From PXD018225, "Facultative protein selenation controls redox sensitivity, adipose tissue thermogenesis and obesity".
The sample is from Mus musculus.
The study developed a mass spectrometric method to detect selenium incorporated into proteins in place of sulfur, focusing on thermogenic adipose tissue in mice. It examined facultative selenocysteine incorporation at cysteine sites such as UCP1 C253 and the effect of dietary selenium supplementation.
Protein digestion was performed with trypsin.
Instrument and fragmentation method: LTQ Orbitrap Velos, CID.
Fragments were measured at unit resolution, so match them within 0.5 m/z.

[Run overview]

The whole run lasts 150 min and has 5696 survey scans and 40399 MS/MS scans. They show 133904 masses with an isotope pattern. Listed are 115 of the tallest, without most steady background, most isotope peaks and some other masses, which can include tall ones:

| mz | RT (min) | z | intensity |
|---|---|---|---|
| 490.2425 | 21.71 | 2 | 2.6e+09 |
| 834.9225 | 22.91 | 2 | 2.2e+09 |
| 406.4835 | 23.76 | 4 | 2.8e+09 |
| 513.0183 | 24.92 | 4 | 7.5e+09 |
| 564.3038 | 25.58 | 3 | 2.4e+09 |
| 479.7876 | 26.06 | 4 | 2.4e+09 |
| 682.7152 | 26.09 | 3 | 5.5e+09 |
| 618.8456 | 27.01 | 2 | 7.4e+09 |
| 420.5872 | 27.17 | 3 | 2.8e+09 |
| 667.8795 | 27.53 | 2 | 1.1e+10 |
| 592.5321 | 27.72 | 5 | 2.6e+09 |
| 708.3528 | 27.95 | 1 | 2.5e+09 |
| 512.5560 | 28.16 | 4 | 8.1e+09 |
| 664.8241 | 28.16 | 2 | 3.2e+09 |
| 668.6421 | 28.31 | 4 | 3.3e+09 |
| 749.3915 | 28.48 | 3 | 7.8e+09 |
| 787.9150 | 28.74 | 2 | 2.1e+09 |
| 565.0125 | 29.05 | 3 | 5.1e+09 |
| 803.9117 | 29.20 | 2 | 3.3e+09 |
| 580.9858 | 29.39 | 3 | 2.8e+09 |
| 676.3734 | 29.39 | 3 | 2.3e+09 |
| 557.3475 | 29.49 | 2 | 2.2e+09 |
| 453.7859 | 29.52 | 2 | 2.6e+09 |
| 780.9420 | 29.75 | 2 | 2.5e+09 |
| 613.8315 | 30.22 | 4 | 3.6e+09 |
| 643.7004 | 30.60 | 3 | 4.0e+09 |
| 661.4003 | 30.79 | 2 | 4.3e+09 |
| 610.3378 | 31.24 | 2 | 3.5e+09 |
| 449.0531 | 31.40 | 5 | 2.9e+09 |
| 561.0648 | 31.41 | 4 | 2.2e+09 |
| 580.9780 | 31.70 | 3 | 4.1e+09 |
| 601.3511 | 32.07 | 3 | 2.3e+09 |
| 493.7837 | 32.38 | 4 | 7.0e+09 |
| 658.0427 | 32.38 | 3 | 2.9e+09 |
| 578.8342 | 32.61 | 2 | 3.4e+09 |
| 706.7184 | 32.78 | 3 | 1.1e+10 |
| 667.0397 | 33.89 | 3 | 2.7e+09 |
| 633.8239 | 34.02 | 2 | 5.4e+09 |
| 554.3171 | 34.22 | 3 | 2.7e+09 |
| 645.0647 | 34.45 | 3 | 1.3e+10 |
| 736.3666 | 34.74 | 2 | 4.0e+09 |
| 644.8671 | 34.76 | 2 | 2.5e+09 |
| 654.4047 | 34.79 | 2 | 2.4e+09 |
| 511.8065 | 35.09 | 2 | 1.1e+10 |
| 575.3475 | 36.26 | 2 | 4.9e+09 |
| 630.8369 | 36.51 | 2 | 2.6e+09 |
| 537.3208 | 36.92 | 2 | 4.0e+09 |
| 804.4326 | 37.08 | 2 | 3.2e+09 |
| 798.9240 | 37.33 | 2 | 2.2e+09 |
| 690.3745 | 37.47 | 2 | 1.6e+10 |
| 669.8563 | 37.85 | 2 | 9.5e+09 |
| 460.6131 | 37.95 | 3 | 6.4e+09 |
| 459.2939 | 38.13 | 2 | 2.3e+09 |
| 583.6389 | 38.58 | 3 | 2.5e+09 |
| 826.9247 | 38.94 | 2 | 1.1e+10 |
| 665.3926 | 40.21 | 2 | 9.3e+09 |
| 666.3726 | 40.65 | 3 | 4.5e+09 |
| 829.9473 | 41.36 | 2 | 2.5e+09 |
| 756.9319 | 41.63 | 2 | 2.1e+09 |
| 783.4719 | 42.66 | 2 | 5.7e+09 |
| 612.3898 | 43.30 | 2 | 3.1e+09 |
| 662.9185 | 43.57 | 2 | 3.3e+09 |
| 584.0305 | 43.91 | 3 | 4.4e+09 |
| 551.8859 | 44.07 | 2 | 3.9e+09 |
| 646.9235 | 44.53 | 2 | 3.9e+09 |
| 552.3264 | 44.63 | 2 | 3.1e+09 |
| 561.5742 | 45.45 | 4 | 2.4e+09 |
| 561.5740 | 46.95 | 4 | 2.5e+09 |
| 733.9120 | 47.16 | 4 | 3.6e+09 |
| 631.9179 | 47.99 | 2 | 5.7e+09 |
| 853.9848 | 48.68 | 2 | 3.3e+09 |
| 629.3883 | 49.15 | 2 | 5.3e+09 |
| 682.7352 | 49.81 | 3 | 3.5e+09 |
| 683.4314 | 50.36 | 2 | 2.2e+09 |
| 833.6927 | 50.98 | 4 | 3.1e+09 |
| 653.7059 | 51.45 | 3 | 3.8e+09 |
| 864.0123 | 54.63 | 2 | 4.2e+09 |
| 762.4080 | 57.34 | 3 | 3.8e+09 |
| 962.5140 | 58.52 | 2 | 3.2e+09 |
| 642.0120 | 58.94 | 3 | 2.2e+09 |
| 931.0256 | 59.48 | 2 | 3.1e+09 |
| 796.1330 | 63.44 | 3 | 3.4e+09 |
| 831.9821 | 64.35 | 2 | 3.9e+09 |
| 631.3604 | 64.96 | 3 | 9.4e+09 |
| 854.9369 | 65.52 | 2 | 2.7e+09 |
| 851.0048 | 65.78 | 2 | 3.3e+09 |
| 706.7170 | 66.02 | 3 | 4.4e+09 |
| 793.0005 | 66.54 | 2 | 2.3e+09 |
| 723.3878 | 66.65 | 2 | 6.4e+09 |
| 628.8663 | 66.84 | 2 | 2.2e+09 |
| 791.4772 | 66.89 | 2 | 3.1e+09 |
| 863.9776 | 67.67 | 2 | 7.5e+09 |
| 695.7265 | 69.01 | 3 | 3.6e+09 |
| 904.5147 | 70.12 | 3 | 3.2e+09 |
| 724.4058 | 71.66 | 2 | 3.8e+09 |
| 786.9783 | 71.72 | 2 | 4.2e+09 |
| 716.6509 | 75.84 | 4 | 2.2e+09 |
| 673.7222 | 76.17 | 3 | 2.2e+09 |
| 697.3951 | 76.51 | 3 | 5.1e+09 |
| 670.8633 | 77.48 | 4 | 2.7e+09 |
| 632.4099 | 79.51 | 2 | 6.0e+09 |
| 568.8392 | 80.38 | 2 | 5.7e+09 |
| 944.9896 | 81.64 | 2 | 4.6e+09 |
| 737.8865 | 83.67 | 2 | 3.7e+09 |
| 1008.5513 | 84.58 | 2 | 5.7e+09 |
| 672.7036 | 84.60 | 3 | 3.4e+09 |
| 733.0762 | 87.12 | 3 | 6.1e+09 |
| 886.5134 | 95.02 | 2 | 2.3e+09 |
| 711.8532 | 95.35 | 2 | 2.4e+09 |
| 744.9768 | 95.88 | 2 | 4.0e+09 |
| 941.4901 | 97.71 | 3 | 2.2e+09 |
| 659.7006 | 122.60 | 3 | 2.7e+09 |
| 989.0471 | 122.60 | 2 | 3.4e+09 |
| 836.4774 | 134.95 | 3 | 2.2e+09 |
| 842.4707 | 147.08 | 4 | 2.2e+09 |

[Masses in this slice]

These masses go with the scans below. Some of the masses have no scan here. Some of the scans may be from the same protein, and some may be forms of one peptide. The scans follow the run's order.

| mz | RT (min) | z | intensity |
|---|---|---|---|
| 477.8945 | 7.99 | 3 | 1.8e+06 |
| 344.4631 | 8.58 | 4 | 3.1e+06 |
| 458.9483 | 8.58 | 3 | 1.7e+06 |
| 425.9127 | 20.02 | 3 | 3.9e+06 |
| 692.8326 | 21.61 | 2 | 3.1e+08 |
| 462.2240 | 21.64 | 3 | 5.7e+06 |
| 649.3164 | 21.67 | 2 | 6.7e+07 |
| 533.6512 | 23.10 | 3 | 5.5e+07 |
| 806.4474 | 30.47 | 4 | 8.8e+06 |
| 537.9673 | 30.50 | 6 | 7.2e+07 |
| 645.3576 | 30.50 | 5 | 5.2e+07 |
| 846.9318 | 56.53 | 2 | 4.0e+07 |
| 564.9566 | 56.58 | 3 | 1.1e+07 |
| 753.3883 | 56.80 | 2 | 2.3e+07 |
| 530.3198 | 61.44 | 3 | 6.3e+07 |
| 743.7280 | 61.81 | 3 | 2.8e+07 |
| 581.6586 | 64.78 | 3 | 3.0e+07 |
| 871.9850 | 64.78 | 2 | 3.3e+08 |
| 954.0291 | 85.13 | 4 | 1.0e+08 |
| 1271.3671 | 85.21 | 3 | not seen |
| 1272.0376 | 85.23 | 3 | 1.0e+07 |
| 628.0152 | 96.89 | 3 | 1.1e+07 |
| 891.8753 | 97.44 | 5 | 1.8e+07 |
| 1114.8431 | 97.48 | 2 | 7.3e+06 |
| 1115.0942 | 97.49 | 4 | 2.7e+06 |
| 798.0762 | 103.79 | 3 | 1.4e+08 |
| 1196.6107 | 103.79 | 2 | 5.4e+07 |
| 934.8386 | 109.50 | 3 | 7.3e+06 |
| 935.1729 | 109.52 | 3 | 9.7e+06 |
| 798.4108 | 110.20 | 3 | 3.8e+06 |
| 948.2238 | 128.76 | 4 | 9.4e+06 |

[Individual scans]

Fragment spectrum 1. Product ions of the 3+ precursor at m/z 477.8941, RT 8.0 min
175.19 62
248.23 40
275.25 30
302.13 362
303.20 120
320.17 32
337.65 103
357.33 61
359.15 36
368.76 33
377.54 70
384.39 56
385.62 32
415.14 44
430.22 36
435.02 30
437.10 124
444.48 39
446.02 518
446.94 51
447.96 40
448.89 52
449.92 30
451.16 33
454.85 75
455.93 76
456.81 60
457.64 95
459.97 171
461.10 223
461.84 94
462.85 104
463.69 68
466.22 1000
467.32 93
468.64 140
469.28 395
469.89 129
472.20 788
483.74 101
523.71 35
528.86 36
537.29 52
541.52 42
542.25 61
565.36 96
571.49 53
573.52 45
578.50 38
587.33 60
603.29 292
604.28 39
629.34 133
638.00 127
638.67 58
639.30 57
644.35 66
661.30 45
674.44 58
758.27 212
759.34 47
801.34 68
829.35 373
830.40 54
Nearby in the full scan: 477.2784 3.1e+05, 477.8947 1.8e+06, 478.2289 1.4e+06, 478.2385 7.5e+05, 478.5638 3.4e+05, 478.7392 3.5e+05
Peak assignments: 175.19: y1 +R; 303.20: y2 +Q; 466.22: y3 +Y; 603.29: y4 +H; 302.13: y4++; 674.44: y5 +A; 337.65: y5++; 537.29: y8++ +C[+125.0477]GN; 359.15: b1 +[+229.1629]-E; 587.33: b2 +C[+125.0477]; 644.35: b3 +G; 758.27: b4 +N; 829.35: b5 +A; 483.74: b6++ +H; 565.36: b7++ +Y; 629.34: b8++ +Q; 472.20: p-H2O+++; 467.32: y3 iso1; 604.28: y4 iso1; 759.34: b4 iso1; 830.40: b5 iso1
Shortlist: {"[+229.1629]-EC[+125.0477]GNAHYQR": "99%"}

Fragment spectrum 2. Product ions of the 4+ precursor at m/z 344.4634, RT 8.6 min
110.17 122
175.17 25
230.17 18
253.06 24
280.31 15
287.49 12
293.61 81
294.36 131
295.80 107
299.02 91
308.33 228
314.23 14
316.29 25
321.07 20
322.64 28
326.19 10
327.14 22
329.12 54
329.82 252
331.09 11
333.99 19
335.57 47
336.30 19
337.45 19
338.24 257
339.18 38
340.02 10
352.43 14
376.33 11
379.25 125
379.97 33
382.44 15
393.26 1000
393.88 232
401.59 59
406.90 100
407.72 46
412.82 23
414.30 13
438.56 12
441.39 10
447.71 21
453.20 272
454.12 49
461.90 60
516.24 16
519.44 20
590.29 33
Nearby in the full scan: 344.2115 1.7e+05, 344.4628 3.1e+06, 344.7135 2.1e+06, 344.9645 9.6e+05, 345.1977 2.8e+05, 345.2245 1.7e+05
Peak assignments: 175.17: y1 +R; 338.24: y2 +Y; 453.20: y3 +D; 590.29: y4 +H; 295.80: y4++; 294.36: b1++ +[+229.1629]-K[+229.1629]; 393.26: b3++ +VV; 461.90: b4++ +H; 308.33: b4+++; 110.17: imm(H); 454.12: y3 iso1
Shortlist: {"[+229.1629]-K[+229.1629]VVHDYR": "99%"}

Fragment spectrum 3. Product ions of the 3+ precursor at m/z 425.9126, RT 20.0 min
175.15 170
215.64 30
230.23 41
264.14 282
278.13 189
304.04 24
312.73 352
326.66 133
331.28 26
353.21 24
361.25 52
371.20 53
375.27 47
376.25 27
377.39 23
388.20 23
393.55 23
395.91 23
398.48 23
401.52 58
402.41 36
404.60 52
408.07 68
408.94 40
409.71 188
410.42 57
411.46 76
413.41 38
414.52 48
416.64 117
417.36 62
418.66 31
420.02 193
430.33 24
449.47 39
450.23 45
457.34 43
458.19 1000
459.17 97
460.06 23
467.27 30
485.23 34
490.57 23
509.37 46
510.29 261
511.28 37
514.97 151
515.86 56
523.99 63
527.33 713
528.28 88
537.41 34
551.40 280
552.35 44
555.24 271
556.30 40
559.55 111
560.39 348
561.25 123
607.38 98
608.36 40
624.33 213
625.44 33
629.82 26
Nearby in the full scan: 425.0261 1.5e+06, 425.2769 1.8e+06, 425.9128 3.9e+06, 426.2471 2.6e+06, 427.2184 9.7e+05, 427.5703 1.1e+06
Peak assignments: 175.15: y1 +R; 331.28: y2 +R; 527.33: y4 +PV; 264.14: y4++; 312.73: y5++ +P; 409.71: y7++ +PP; 458.19: b1 +[+229.1629]-C[+125.0477]; 555.24: b2 +P; 278.13: b2++; 326.66: b3++ +P; 551.40: b7++; 510.29: y4-NH3; 607.38: y5-NH3; 624.33: y5 or a3; 420.02: p-H2O+++; 459.17: b1 iso1; 511.28: y4-NH3 iso1; 528.28: y4 iso1; 556.30: b2 iso1; 608.36: y5-NH3 iso1
Shortlist: {"[+229.1629]-C[+125.0477]PPPPVRR": "99%"}

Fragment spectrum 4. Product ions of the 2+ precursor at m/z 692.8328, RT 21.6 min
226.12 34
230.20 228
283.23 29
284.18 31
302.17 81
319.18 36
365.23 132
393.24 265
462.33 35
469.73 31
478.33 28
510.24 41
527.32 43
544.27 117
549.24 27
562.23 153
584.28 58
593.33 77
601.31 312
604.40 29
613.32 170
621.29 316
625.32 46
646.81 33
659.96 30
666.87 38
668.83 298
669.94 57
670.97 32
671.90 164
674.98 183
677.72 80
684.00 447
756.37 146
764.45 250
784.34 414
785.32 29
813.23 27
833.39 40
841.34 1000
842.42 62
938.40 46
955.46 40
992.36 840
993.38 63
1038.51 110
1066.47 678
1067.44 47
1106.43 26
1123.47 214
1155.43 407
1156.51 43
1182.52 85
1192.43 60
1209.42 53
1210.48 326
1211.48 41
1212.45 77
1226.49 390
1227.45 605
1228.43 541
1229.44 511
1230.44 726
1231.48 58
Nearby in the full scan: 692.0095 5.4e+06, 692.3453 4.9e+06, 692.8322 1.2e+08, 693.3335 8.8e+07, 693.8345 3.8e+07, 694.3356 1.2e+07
Peak assignments: 319.18: y3 +GSR; 544.27: y5 +PQ; 601.31: y6 +G; 764.45: y7 +Y; 992.36: y8 +C[+125.0477]; 393.24: b1 +[+229.1629]-Y; 621.29: b2 +C[+125.0477]; 784.34: b3 +Y; 841.34: b4 +G; 938.40: b5 +P; 1066.47: b6 +Q; 1123.47: b7 +G; 1210.48: b8 +S; 302.17: y3-NH3; 527.32: y5-NH3; 584.28: y6-NH3; 1106.43: b7-NH3; 1192.43: b8-H2O; 365.23: a1; 593.33: a2; 756.37: a3; 1038.51: a6; 1182.52: a8; 684.00: p-H2O++; 785.32: b3 iso1; 842.42: b4 iso1; 993.38: y8 iso1; 1067.44: b6 iso1; 1211.48: b8 iso1
Shortlist: {"[+229.1629]-YC[+125.0477]YGPQGSR": "99%"}

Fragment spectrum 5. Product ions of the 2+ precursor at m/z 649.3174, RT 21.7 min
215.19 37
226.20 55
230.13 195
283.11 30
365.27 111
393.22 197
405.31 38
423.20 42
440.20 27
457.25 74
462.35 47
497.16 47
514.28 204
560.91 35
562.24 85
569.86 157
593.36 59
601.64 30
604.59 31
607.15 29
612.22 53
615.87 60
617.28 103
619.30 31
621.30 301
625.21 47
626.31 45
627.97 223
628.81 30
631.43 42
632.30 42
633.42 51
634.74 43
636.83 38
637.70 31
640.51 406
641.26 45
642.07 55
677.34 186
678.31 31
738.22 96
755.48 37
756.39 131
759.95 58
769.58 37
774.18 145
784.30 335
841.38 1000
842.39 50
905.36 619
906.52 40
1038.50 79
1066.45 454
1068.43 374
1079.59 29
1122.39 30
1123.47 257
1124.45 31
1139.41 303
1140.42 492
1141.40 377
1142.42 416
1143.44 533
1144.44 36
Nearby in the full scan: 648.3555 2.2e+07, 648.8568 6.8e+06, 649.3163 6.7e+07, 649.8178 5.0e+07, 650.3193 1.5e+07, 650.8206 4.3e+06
Peak assignments: 457.25: y4; 514.28: y5 +G; 677.34: y6 +Y; 905.36: y7 +C[+125.0477]; 393.22: b1 +[+229.1629]-Y; 621.30: b2 +C[+125.0477]; 784.30: b3 +Y; 841.38: b4 +G; 1066.45: b6 +PQ; 1123.47: b7 +G; 215.19: y2-NH3; 440.20: y4-NH3; 497.16: y5-NH3; 365.27: a1; 593.36: a2; 756.39: a3; 1038.50: a6; 640.51: p-H2O++; 678.31: y6 iso1; 842.39: b4 iso1; 906.52: y7 iso1; 1124.45: b7 iso1
Shortlist: {"[+229.1629]-YC[+125.0477]YGPQGR": "99%"}

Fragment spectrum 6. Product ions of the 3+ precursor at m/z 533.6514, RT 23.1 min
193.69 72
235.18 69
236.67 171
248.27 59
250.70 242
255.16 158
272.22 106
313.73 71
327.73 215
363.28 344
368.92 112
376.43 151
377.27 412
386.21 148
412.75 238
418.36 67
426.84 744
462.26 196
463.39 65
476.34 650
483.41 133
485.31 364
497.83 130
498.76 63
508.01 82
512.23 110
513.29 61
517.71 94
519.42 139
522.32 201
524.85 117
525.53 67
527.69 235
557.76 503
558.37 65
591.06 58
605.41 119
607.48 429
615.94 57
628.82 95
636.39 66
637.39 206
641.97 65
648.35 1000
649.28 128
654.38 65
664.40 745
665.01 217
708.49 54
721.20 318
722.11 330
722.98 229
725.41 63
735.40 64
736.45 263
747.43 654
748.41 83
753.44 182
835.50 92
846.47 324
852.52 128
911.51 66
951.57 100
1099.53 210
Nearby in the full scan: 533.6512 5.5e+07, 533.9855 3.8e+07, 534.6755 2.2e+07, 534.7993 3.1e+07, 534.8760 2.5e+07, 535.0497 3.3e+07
Peak assignments: 272.22: y2 +PR; 386.21: y3 +N; 485.31: y4 +V; 648.35: y5 +Y; 747.43: y6 +V; 846.47: y7 +V; 1099.53: y10 +PGV; 250.70: b2++ +[+229.1629]-RN; 654.38: b4 +PG; 327.73: b4++; 753.44: b5 +V; 377.27: b5++; 852.52: b6 +V; 426.84: b6++; 951.57: b7 +V; 476.34: b7++; 557.76: b8++ +Y; 664.40: b10++ +VN; 255.16: y2-NH3; 636.39: b4-H2O; 637.39: b4-NH3; 735.40: b5-H2O; 736.45: b5-NH3; 835.50: b6-NH3; 725.41: a5; 607.48: y11++ or b9++; 527.69: p-H2O+++; 649.28: y5 iso1; 748.41: y6 iso1
Shortlist: {"[+229.1629]-RNPGVVVYVNPR": "99%"}

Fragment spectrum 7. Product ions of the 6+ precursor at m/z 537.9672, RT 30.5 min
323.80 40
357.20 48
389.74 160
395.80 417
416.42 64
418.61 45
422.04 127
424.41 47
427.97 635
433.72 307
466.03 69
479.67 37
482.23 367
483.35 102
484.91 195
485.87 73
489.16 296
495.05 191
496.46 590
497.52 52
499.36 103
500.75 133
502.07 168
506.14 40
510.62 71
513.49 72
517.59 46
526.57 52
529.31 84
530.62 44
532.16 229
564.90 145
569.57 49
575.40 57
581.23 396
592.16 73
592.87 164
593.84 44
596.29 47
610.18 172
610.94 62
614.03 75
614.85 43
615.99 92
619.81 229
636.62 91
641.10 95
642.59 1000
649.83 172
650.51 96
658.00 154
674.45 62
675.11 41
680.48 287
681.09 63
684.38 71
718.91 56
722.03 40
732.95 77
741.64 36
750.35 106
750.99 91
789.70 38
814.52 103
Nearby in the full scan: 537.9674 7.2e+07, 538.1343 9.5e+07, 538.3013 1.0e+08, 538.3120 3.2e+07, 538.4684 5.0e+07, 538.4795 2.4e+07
Peak assignments: 496.46: y6++; 564.90: y7++ +H; 658.00: y8++ +W; 750.35: y10++ +GQ; 500.75: y10+++; 581.23: y12+++ +IQ; 610.18: y13+++ +S; 642.59: y14+++ +P; 680.48: y15+++ +N; 684.38: b2 +[+229.1629]-K[+229.1629]P; 484.91: b4++ +FH; 592.87: b6++ +TD; 649.83: b7++ +N; 814.52: y11++ or b3-NH3
Shortlist: {"[+229.1629]-K[+229.1629]PFHTDNPSIQGQWHPFTNK[+229.1629]R": "99%"}

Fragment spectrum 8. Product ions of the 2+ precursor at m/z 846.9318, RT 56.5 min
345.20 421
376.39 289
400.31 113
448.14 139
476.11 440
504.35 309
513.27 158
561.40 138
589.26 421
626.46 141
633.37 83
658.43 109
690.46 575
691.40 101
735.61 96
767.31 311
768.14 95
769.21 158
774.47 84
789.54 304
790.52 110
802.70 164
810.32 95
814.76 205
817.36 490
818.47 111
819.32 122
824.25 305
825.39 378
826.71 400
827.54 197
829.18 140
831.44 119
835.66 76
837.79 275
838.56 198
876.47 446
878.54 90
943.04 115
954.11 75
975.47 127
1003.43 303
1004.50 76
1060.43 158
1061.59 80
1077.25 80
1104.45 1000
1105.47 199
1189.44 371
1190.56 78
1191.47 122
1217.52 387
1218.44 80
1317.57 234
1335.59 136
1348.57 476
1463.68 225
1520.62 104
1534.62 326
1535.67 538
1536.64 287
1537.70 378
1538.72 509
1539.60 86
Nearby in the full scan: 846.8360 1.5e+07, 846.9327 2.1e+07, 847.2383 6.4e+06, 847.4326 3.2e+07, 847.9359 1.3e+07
Peak assignments: 376.39: y1 +K[+229.1629]; 504.35: y2 +Q; 633.37: y3 +E; 690.46: y4 +G; 876.47: y5 +W; 1104.45: y6 +C[+125.0477]; 1217.52: y7 +I; 1348.57: y8 +M; 345.20: b1 +[+229.1629]-D; 476.11: b2 +M; 589.26: b3 +I; 817.36: b4 +C[+125.0477]; 1003.43: b5 +W; 1060.43: b6 +G; 1189.44: b7 +E; 1317.57: b8 +Q; 448.14: a2; 561.40: a3; 975.47: a5; 837.79: p-H2O++; 691.40: y4 iso1; 818.47: b4 iso1; 1004.50: b5 iso1; 1061.59: b6 iso1; 1105.47: y6 iso1; 1190.56: b7 iso1; 1218.44: y7 iso1
Shortlist: {"[+229.1629]-DMIC[+125.0477]WGEQK[+229.1629]": "99%"}

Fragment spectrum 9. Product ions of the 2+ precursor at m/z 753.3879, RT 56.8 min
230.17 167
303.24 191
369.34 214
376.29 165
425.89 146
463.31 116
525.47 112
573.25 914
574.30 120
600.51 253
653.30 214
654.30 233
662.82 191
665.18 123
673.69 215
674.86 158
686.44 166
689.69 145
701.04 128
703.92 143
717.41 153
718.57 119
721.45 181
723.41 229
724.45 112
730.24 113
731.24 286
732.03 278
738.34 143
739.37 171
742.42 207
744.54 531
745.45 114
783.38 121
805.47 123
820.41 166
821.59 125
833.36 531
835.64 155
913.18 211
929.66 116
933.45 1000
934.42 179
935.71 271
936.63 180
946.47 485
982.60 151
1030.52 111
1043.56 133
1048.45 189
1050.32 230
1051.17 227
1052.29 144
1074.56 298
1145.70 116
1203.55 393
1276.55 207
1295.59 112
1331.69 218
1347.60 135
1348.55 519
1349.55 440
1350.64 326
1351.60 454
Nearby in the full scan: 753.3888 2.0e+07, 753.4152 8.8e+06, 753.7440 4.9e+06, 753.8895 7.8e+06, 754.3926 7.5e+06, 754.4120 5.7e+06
Peak assignments: 303.24: y3 +GAR; 820.41: y7; 933.45: y8 +L; 1048.45: y9 +D; 573.25: b2 +[+229.1629]-C[+125.0477]D; 686.44: b3 +L; 833.36: b4 +F; 946.47: b5 +I; 1074.56: b6 +Q; 1203.55: b7 +E; 1331.69: b9 +GA; 1030.52: y9-H2O; 805.47: a4; 744.54: p-H2O++; 574.30: b2 iso1; 934.42: y8 iso1
Shortlist: {"[+229.1629]-C[+125.0477]DLFIQEGAR": "99%"}

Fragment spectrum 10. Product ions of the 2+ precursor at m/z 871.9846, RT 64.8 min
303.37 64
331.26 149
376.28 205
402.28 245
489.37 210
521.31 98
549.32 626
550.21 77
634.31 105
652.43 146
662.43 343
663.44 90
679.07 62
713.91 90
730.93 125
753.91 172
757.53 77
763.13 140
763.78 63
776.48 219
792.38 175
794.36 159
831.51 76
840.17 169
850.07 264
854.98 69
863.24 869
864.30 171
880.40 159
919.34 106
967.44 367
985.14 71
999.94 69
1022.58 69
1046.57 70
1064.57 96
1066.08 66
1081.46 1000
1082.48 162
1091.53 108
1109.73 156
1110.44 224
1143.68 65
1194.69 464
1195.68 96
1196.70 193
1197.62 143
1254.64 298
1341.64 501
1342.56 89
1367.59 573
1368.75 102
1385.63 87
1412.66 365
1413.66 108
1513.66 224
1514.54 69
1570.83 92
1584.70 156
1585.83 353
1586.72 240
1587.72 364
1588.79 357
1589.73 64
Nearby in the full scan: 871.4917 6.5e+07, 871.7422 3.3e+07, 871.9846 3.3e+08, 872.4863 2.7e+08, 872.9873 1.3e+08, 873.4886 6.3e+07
Peak assignments: 376.28: y1 +K[+229.1629]; 489.37: y2 +I; 652.43: y3 +Y; 880.40: y4 +C[+125.0477]; 967.44: y5 +S; 1081.46: y6 +N; 1194.69: y7 +I; 1341.64: y8 +F; 1412.66: y9 +A; 331.26: b1 +[+229.1629]-T; 402.28: b2 +A; 549.32: b3 +F; 662.43: b4 +I; 776.48: b5 +N; 1091.53: b7 +SC[+125.0477]; 1254.64: b8 +Y; 1367.59: b9 +I; 1064.57: y6-NH3; 303.37: a1; 521.31: a3; 863.24: p-H2O++; 550.21: b3 iso1; 663.44: b4 iso1; 1082.48: y6 iso1; 1195.68: y7 iso1; 1342.56: y8 iso1; 1368.75: b9 iso1; 1413.66: y9 iso1
Shortlist: {"[+229.1629]-TAFINSC[+125.0477]YIK[+229.1629]": "99%"}

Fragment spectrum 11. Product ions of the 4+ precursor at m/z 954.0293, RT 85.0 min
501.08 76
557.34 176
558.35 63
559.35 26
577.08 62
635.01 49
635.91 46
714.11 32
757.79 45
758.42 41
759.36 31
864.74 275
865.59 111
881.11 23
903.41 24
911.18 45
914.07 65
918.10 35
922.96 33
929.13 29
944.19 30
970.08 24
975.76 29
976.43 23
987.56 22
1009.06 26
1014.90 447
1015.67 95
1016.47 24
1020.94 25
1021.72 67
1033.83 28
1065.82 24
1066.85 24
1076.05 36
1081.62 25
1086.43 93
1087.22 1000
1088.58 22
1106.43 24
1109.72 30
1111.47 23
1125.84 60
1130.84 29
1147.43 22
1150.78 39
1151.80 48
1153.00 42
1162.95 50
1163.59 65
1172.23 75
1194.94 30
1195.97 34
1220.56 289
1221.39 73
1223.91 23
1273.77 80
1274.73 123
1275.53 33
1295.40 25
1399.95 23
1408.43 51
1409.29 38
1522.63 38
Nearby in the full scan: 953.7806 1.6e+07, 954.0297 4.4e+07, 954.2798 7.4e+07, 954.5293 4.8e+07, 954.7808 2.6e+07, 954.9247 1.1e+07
Peak assignments: 903.41: y5; 557.34: b3 +[+229.1629]-VID; 1014.90: y23-H2O+++ or y23-NH3+++; 558.35: b3 iso1
Shortlist: {"[+229.1629]-VIDPVTGK[+229.1629]PC[+125.0477]AGTAYLESPLSEPREELK[+229.1629] at M+1": "70%"}

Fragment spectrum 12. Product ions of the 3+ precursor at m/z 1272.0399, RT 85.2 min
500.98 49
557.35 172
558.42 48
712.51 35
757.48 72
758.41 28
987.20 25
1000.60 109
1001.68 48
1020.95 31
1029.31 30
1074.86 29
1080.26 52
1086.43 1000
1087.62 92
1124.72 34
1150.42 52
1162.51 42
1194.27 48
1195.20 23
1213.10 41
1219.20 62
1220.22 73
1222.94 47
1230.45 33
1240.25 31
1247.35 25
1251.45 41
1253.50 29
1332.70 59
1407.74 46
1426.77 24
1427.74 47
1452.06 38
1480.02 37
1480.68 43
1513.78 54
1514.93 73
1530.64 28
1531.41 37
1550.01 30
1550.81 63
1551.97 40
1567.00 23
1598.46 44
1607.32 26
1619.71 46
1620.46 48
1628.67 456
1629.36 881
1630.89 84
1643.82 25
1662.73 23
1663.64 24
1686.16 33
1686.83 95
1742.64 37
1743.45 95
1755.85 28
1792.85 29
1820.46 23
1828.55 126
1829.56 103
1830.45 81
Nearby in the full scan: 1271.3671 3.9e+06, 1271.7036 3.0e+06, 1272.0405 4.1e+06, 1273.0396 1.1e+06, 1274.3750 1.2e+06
Peak assignments: 1000.60: y6; 500.98: y6++; 1426.77: y10; 1513.78: y11 +S; 757.48: y11++; 1755.85: y13 +LE; 1074.86: y17++; 1480.02: y22++; 1628.67: y25++ +PVT; 1686.16: y26++ +D; 1742.64: y27++ +I; 557.35: b3 +[+229.1629]-VID; 1029.31: b15++; 1150.42: b17++ +LE; 558.42: b3 iso1; 1001.68: y6 iso1
Shortlist: {"[+229.1629]-VIDPVTGK[+229.1629]PC[+125.0477]AGTAYLESPLSEPREELK[+229.1629] at M+2": "90%"}

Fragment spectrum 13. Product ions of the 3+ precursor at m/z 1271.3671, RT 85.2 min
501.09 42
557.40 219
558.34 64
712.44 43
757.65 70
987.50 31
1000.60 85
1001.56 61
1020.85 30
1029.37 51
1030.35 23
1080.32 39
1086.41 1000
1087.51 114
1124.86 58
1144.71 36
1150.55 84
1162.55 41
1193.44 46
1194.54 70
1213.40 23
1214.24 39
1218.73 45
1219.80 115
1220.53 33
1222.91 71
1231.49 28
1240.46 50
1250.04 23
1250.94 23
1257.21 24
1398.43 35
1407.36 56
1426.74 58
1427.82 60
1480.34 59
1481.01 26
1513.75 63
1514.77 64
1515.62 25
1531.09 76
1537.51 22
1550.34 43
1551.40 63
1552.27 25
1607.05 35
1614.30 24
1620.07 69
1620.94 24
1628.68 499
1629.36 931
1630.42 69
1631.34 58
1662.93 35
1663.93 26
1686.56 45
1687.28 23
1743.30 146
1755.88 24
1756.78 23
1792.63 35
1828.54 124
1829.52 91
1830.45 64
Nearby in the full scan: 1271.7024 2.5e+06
Peak assignments: 1000.60: y6; 1426.74: y10; 1513.75: y11 +S; 1755.88: y13 +LE; 1628.68: y25++; 1086.41: y25+++; 557.40: b3 +[+229.1629]-VID; 1150.55: b17++; 558.34: b3 iso1; 1001.56: y6 iso1; 1427.82: y10 iso1; 1514.77: y11 iso1; 1756.78: y13 iso1
Shortlist: {"[+229.1629]-VIDPVTGK[+229.1629]PC[+125.0477]AGTAYLESPLSEPREELK[+229.1629]": "60%"}

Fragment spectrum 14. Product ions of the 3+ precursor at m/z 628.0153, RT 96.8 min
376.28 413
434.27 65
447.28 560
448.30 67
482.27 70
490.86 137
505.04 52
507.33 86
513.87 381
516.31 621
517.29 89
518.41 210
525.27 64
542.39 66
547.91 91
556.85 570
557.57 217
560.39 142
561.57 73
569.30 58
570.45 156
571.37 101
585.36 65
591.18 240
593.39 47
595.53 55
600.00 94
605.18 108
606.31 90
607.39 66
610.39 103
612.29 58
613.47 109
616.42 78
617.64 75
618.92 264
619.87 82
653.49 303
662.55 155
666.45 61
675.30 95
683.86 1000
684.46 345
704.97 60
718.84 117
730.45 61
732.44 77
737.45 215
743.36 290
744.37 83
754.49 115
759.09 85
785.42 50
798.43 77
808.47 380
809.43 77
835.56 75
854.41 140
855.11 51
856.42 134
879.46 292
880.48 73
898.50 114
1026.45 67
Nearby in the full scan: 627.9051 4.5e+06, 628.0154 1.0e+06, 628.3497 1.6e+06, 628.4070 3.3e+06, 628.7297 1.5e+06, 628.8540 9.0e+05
Peak assignments: 516.31: y4; 743.36: y6 +NI; 856.42: y7 +I; 600.00: y9++ +NC[+125.0477]; 542.39: b4; 613.47: b5 +A; 684.46: b6 +A; 798.43: b7 +N; 1026.45: b8 +C[+125.0477]; 513.87: b8++; 570.45: b9++ +I; 683.86: b11++ +NI; 732.44: b12++ +P; 854.41: b14++ +LM; 612.29: y5-NH3; 666.45: b6-H2O; 517.29: y4 iso1; 744.37: y6 iso1
Shortlist: {"[+229.1629]-AAVAAANC[+125.0477]INIPLMR": "99%"}

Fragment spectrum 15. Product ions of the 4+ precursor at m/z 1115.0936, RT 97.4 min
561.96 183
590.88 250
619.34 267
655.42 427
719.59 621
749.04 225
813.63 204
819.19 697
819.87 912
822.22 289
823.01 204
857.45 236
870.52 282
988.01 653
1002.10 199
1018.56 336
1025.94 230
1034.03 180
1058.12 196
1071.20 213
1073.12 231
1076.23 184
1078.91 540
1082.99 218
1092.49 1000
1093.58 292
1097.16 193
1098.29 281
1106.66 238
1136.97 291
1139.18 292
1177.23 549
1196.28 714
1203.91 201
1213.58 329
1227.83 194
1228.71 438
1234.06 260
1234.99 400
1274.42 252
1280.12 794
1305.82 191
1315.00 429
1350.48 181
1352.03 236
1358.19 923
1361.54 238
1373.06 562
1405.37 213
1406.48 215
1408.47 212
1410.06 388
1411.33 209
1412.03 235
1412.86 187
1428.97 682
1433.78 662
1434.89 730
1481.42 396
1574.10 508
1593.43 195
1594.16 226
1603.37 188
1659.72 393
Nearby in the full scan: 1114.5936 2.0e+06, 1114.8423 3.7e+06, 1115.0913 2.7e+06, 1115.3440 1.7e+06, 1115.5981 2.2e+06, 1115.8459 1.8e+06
Peak assignments: 590.88: y6++; 655.42: y7++ +E; 1078.91: y12++; 819.19: y15+++ +LAD; 1358.19: y18++ +SGD; 1177.23: y25+++; 1196.28: y26+++ +G; 1280.12: y28+++ +HN[+0.9840]; 619.34: b3 +[+229.1629]-EFL; 749.04: b11++; 1058.12: b17++; 1373.06: b21++; 1574.10: b24++ +TWD; 1593.43: y22-H2O++
Shortlist: {"[+229.1629]-EFLHN[+0.9840]GPDLQDFVSGDLADK[+229.1629]STWDEYK[+229.1629]GNLK[+229.1629] at M+1": "65%", "[+229.1629]-EFLHNGPDLQDFVSGDLADK[+229.1629]STWDEYK[+229.1629]GNLK[+229.1629] at M+2": "15%", "[+229.1629]-EFLHNGPDLQ[+0.9840]DFVSGDLADK[+229.1629]STWDEYK[+229.1629]GNLK[+229.1629] at M+1": "5%"}
Deamidation and a 13C precursor both add about 1 Da.

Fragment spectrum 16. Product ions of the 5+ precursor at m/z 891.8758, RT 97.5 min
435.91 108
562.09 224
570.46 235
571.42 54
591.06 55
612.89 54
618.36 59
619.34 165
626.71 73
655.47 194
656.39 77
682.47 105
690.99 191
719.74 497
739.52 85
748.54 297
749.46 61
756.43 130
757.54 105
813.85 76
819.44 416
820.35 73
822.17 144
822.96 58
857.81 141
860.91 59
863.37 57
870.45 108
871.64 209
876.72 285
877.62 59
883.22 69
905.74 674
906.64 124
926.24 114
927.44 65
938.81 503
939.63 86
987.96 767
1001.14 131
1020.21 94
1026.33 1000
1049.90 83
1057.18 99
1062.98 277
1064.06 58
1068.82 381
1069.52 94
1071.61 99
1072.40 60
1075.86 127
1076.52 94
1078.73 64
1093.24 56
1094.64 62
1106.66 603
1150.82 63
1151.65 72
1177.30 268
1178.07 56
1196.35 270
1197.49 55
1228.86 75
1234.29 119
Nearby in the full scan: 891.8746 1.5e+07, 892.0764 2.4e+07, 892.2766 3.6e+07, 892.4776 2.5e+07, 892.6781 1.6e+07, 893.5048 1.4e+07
Peak assignments: 591.06: y6++; 655.47: y7++ +E; 1078.73: y12++; 819.44: y15+++ +LAD; 857.81: y16+++ +D; 876.72: y17+++ +G; 905.74: y18+++ +S; 938.81: y19+++ +V; 987.96: y20+++ +F; 1026.33: y21+++ +D; 1068.82: y22+++ +Q; 1106.66: y23+++ +L; 1177.30: y25+++ +PD; 1196.35: y26+++ +G; 1234.29: y27+++ +N; 619.34: b3 +[+229.1629]-EFL; 756.43: b4 +H; 870.45: b5 +N; 435.91: b5++; 570.46: b8++ +GPD; 690.99: b10++ +LQ; 748.54: b11++ +D; 822.17: b12++ +F; 871.64: b13++ +V; 1001.14: b16++ +SGD; 1093.24: b18++ +LA; 1150.82: b19++ +D
Shortlist: {"[+229.1629]-EFLHNGPDLQDFVSGDLADK[+229.1629]STWDEYK[+229.1629]GNLK[+229.1629]": "99%"}

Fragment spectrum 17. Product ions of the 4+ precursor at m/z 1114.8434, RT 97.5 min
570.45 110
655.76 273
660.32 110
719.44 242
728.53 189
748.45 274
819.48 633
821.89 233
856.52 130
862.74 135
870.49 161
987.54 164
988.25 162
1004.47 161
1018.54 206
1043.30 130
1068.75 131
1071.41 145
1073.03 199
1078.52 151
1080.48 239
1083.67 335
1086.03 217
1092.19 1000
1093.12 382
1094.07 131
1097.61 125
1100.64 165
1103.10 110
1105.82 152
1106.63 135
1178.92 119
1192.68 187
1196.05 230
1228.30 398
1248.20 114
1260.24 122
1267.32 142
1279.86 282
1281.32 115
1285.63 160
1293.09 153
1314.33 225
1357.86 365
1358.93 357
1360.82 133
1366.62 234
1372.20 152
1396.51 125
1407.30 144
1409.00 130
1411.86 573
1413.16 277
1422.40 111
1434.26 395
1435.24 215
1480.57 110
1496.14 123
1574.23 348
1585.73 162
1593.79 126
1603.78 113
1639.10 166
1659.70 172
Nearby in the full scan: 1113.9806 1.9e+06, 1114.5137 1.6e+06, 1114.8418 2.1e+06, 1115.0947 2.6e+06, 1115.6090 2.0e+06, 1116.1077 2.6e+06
Peak assignments: 660.32: y4; 856.52: y10++; 1228.30: y15++; 819.48: y15+++; 1285.63: y16++ +D; 1314.33: y17++ +G; 1357.86: y18++ +S; 1407.30: y19++ +V; 1068.75: y22+++ +QDF; 1279.86: y28+++; 1366.62: y30+++ +FL; 870.49: b5; 570.45: b8++ +GPD; 748.45: b11++ +LQD; 821.89: b12++ +F; 1574.23: b24++
Shortlist: {"[+229.1629]-EFLHNGPDLQDFVSGDLADK[+229.1629]STWDEYK[+229.1629]GNLK[+229.1629] at M+1": "98%"}

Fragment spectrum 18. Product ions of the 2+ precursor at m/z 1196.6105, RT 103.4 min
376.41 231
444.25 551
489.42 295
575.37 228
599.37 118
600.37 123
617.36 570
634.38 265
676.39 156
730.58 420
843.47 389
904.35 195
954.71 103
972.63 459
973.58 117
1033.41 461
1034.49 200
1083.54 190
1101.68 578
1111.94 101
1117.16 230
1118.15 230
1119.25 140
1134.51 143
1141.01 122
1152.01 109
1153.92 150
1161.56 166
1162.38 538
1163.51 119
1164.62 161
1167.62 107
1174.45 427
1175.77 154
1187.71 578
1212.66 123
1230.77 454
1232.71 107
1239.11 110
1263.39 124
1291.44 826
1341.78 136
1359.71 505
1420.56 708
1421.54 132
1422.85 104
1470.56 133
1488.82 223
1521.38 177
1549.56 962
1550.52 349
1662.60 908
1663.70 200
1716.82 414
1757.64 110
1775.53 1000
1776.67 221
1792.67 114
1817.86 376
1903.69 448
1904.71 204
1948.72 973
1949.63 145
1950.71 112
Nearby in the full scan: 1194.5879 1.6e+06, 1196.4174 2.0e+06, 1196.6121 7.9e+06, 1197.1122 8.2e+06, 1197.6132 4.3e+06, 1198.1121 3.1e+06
Peak assignments: 376.41: y1 +K[+229.1629]; 489.42: y2 +L; 617.36: y3 +Q; 730.58: y4 +L; 843.47: y5 +L; 972.63: y6 +E; 1101.68: y7 +E; 1230.77: y8 +E; 1359.71: y9 +E; 1488.82: y10 +E; 1716.82: y11 +C[+125.0477]; 1817.86: y12 +T; 1948.72: y13 +M; 444.25: b2 +[+229.1629]-VD; 575.37: b3 +M; 676.39: b4 +T; 904.35: b5 +C[+125.0477]; 1033.41: b6 +E; 1162.38: b7 +E; 1291.44: b8 +E; 1420.56: b9 +E; 1549.56: b10 +E; 1662.60: b11 +L; 1775.53: b12 +L; 1903.69: b13 +Q; 599.37: y3-H2O; 600.37: y3-NH3; 954.71: y6-H2O; 1083.54: y7-H2O; 1212.66: y8-H2O; 1341.78: y9-H2O; 1757.64: b12-H2O; 1134.51: a7; 1187.71: p-H2O++; 973.58: y6 iso1; 1034.49: b6 iso1; 1163.51: b7 iso1; 1421.54: b9 iso1; 1550.52: b10 iso1; 1663.70: b11 iso1; 1776.67: b12 iso1; 1904.71: b13 iso1; 1949.63: y13 iso1
Shortlist: {"[+229.1629]-VDMTC[+125.0477]EEEEELLQLK[+229.1629]": "99%"}

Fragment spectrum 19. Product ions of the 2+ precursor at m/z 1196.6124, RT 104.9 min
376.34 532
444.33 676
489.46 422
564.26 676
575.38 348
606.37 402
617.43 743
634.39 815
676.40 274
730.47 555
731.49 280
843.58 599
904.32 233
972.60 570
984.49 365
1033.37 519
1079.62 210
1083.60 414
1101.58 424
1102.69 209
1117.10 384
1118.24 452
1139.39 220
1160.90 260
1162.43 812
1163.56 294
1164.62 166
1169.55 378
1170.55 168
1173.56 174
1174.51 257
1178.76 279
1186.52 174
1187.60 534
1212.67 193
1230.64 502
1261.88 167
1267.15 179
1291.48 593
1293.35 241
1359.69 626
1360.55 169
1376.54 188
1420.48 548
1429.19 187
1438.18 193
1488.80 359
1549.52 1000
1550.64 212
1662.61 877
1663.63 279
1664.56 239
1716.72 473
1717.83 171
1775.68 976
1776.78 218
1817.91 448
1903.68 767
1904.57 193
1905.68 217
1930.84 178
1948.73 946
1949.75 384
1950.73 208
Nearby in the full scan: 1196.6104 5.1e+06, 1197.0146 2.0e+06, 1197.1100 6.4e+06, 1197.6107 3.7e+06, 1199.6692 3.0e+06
Same precursor as scan 18, but 2 min later. The peaks in common include scan 18's y6, y7, y8, y9, y10, y11, y12 and y13.
Peak assignments: 376.34: y1 +K[+229.1629]; 489.46: y2 +L; 617.43: y3 +Q; 730.47: y4 +L; 843.58: y5 +L; 972.60: y6 +E; 1101.58: y7 +E; 1230.64: y8 +E; 1359.69: y9 +E; 1488.80: y10 +E; 1716.72: y11 +C[+125.0477]; 1817.91: y12 +T; 1948.73: y13 +M; 444.33: b2 +[+229.1629]-VD; 575.38: b3 +M; 676.40: b4 +T; 904.32: b5 +C[+125.0477]; 1033.37: b6 +E; 1162.43: b7 +E; 1291.48: b8 +E; 1420.48: b9 +E; 1549.52: b10 +E; 1662.61: b11 +L; 1775.68: b12 +L; 1903.68: b13 +Q; 1212.67: y8-H2O; 1930.84: y13-H2O; 1187.60: p-H2O++; 731.49: y4 iso1; 1102.69: y7 iso1; 1163.56: b7 iso1; 1360.55: y9 iso1; 1550.64: b10 iso1; 1663.63: b11 iso1; 1717.83: y11 iso1; 1776.78: b12 iso1; 1904.57: b13 iso1; 1949.75: y13 iso1
Shortlist: {"[+229.1629]-VDMTC[+125.0477]EEEEELLQLK[+229.1629]": "99%"}

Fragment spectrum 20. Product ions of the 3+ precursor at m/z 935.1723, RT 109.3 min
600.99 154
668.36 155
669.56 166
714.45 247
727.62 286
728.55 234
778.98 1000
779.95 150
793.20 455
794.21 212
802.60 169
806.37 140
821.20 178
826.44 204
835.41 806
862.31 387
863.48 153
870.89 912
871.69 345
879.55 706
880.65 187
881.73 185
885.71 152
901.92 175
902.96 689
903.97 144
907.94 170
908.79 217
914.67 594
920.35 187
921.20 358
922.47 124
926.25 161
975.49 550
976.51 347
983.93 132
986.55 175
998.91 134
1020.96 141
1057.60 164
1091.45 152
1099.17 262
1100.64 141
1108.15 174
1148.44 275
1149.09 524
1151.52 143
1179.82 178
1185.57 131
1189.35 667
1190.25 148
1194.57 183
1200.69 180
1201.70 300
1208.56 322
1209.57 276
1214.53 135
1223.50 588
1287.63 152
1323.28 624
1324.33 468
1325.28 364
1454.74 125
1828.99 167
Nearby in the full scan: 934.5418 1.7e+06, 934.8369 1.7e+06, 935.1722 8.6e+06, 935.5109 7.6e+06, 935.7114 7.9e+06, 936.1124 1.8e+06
Peak assignments: 1151.52: y6; 1208.56: y7 +G; 1454.74: y9 +FV; 914.67: y12++ +PLY; 1179.82: y18++; 1223.50: y19++ +S; 862.31: b7; 975.49: b8 +L; 1185.57: b10 +PL; 826.44: b14++; 863.48: b7 iso1; 976.51: b8 iso1; 1209.57: y7 iso1
Shortlist: {"[+229.1629]-QSGSTTALPLYFVGLYC[+125.0477]DRK[+229.1629] at M+1": "75%"}

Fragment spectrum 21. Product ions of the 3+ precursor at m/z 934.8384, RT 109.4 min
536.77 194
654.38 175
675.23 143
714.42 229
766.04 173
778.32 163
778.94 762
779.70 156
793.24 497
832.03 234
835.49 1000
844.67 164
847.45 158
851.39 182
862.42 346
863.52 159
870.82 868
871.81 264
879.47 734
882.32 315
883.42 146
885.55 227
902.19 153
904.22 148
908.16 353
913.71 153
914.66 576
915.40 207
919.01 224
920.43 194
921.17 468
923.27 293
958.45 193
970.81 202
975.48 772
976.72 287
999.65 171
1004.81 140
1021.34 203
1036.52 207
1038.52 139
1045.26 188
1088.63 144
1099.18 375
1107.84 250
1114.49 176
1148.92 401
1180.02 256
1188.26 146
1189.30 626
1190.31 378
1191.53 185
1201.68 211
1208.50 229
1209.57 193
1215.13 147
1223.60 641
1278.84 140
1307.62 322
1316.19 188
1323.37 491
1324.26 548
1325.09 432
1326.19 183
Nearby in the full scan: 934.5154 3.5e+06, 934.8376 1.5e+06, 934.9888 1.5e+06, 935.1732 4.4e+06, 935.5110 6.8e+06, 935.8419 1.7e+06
Peak assignments: 1038.52: y5; 1208.50: y7 +GL; 1307.62: y8 +V; 654.38: y8++; 914.66: y12++; 1107.84: y16++; 1180.02: y18++ +GS; 1223.60: y19++ +S; 862.42: b7; 975.48: b8 +L; 958.45: b8-NH3; 863.52: b7 iso1; 1209.57: y7 iso1
Shortlist: {"[+229.1629]-QSGSTTALPLYFVGLYC[+125.0477]DRK[+229.1629]": "90%"}

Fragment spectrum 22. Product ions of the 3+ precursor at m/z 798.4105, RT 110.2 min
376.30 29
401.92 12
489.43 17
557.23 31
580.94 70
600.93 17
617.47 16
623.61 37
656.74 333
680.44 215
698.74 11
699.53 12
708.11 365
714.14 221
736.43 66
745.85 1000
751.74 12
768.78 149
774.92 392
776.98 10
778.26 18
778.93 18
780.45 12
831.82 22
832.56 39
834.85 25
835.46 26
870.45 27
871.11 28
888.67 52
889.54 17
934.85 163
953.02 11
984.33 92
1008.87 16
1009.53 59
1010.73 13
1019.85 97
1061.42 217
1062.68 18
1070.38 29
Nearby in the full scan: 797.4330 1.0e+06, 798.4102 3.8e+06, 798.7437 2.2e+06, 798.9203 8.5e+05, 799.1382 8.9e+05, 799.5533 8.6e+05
Peak assignments: 376.30: y1 +K[+229.1629]; 680.44: y9++; 774.92: b10++; 831.82: b11++ +L; 888.67: b12++ +L; 557.23: b3-H2O
Shortlist: {"[+229.1629]-VDMTC[+125.0477]EEEEELLQLK[+229.1629] at M+1": "65%"}

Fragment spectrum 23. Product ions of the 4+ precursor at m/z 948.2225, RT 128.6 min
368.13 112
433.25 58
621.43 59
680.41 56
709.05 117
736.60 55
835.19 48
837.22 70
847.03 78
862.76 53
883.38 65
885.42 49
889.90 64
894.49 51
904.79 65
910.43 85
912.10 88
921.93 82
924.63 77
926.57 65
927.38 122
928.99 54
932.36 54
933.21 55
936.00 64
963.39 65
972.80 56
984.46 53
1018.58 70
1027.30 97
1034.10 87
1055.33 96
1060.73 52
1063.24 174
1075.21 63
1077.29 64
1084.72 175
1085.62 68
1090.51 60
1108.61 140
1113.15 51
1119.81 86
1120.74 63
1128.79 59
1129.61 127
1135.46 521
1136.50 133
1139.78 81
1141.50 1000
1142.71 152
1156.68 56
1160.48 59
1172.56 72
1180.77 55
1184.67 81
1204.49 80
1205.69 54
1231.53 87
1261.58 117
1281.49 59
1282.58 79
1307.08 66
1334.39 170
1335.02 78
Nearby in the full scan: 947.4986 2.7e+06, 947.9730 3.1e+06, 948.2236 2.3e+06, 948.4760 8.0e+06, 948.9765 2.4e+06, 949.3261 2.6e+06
Peak assignments: no assignments
Shortlist: no peptide assigned

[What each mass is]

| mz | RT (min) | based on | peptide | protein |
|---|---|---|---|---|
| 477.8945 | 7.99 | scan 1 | [+229.1629]-EC[+125.0477]GNAHYQR | Fkbp8 |
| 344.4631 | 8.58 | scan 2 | [+229.1629]-K[+229.1629]VVHDYR | Sfxn1 |
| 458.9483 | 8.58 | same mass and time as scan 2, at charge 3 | [+229.1629]-K[+229.1629]VVHDYR | Sfxn1 |
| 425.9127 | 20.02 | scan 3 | [+229.1629]-C[+125.0477]PPPPVRR | Mrpl44 |
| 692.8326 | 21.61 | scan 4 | [+229.1629]-YC[+125.0477]YGPQGSR | a variant or close relative of Fkbp8 |
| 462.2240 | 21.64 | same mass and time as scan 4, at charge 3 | [+229.1629]-YC[+125.0477]YGPQGSR | a variant or close relative of Fkbp8 |
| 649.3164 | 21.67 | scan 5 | [+229.1629]-YC[+125.0477]YGPQGR | Fkbp8 |
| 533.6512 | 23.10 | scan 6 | [+229.1629]-RNPGVVVYVNPR | Mrpl43 |
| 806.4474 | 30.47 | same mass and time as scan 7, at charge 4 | [+229.1629]-K[+229.1629]PFHTDNPSIQGQWHPFTNK[+229.1629]R | Mrpl43 |
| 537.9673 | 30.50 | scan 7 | [+229.1629]-K[+229.1629]PFHTDNPSIQGQWHPFTNK[+229.1629]R | Mrpl43 |
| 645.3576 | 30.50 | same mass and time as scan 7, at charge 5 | [+229.1629]-K[+229.1629]PFHTDNPSIQGQWHPFTNK[+229.1629]R | Mrpl43 |
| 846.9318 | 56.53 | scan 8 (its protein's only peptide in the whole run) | [+229.1629]-DMIC[+125.0477]WGEQK[+229.1629] | Pmvk (rests on one peptide) |
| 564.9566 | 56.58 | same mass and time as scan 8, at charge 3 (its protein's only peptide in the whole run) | [+229.1629]-DMIC[+125.0477]WGEQK[+229.1629] | Pmvk (rests on one peptide) |
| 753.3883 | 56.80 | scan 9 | [+229.1629]-C[+125.0477]DLFIQEGAR | Glyr1 |
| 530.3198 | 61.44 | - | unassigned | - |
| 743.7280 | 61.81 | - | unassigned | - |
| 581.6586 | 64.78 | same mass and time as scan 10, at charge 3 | [+229.1629]-TAFINSC[+125.0477]YIK[+229.1629] | Mrpl44 |
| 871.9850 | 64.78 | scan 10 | [+229.1629]-TAFINSC[+125.0477]YIK[+229.1629] | Mrpl44 |
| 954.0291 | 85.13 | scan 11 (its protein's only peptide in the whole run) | [+229.1629]-VIDPVTGK[+229.1629]PC[+125.0477]AGTAYLESPLSEPREELK[+229.1629] at M+1 (uncertain) | Mrps17, if the peptide is right (rests on one peptide) |
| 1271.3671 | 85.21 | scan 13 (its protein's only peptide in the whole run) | [+229.1629]-VIDPVTGK[+229.1629]PC[+125.0477]AGTAYLESPLSEPREELK[+229.1629] (uncertain) | Mrps17, if the peptide is right (rests on one peptide) |
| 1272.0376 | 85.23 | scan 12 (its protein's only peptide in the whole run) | [+229.1629]-VIDPVTGK[+229.1629]PC[+125.0477]AGTAYLESPLSEPREELK[+229.1629] at M+2 | Mrps17 (rests on one peptide) |
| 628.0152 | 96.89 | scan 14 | [+229.1629]-AAVAAANC[+125.0477]INIPLMR | Sfxn1 (or a close relative) |
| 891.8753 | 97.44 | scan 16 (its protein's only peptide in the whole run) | [+229.1629]-EFLHNGPDLQDFVSGDLADK[+229.1629]STWDEYK[+229.1629]GNLK[+229.1629] | Lias (rests on one peptide) |
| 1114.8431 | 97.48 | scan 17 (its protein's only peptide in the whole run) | [+229.1629]-EFLHNGPDLQDFVSGDLADK[+229.1629]STWDEYK[+229.1629]GNLK[+229.1629] at M+1 | Lias (rests on one peptide) |
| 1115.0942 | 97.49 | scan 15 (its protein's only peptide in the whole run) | [+229.1629]-EFLHN[+0.9840]GPDLQDFVSGDLADK[+229.1629]STWDEYK[+229.1629]GNLK[+229.1629] at M+1 (uncertain) | Lias (rests on one peptide) |
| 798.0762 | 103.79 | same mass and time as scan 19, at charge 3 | [+229.1629]-VDMTC[+125.0477]EEEEELLQLK[+229.1629] | Fkbp8 |
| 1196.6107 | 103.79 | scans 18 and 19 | [+229.1629]-VDMTC[+125.0477]EEEEELLQLK[+229.1629] | Fkbp8 |
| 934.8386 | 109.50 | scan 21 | [+229.1629]-QSGSTTALPLYFVGLYC[+125.0477]DRK[+229.1629] | Mrpl44 |
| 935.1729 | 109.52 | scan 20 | [+229.1629]-QSGSTTALPLYFVGLYC[+125.0477]DRK[+229.1629] at M+1 (uncertain) | Mrpl44, if the peptide is right |
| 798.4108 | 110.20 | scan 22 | [+229.1629]-VDMTC[+125.0477]EEEEELLQLK[+229.1629] at M+1 (uncertain) | Fkbp8, if the peptide is right |
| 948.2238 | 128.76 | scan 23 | unassigned | - |

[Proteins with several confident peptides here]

- Scans 1, 4, 5, 18 and 19: 4 peptides of Peptidyl-prolyl cis-trans isomerase FKBP8 (Fkbp8, O35465) or of its close relatives. Scan 22 may belong here too.
- Scans 2 and 14: 2 peptides of Sideroflexin-1 (Sfxn1, Q99JR1). These scans cover residues 49-55 and 183-197 of its 322 residues. 1 of the peptides could also come from a close relative.
- Scans 3, 10 and 21: 3 peptides of Large ribosomal subunit protein mL44 (Mrpl44, Q9CY73). These scans cover residues 53-60, 90-99 and 260-279 of its 333 residues. Scan 20 may belong here too.
- Scans 6 and 7: 2 peptides of Large ribosomal subunit protein mL43 (Mrpl43, Q5RL20). These scans cover residues 57-68 and 117-137 of its 159 residues.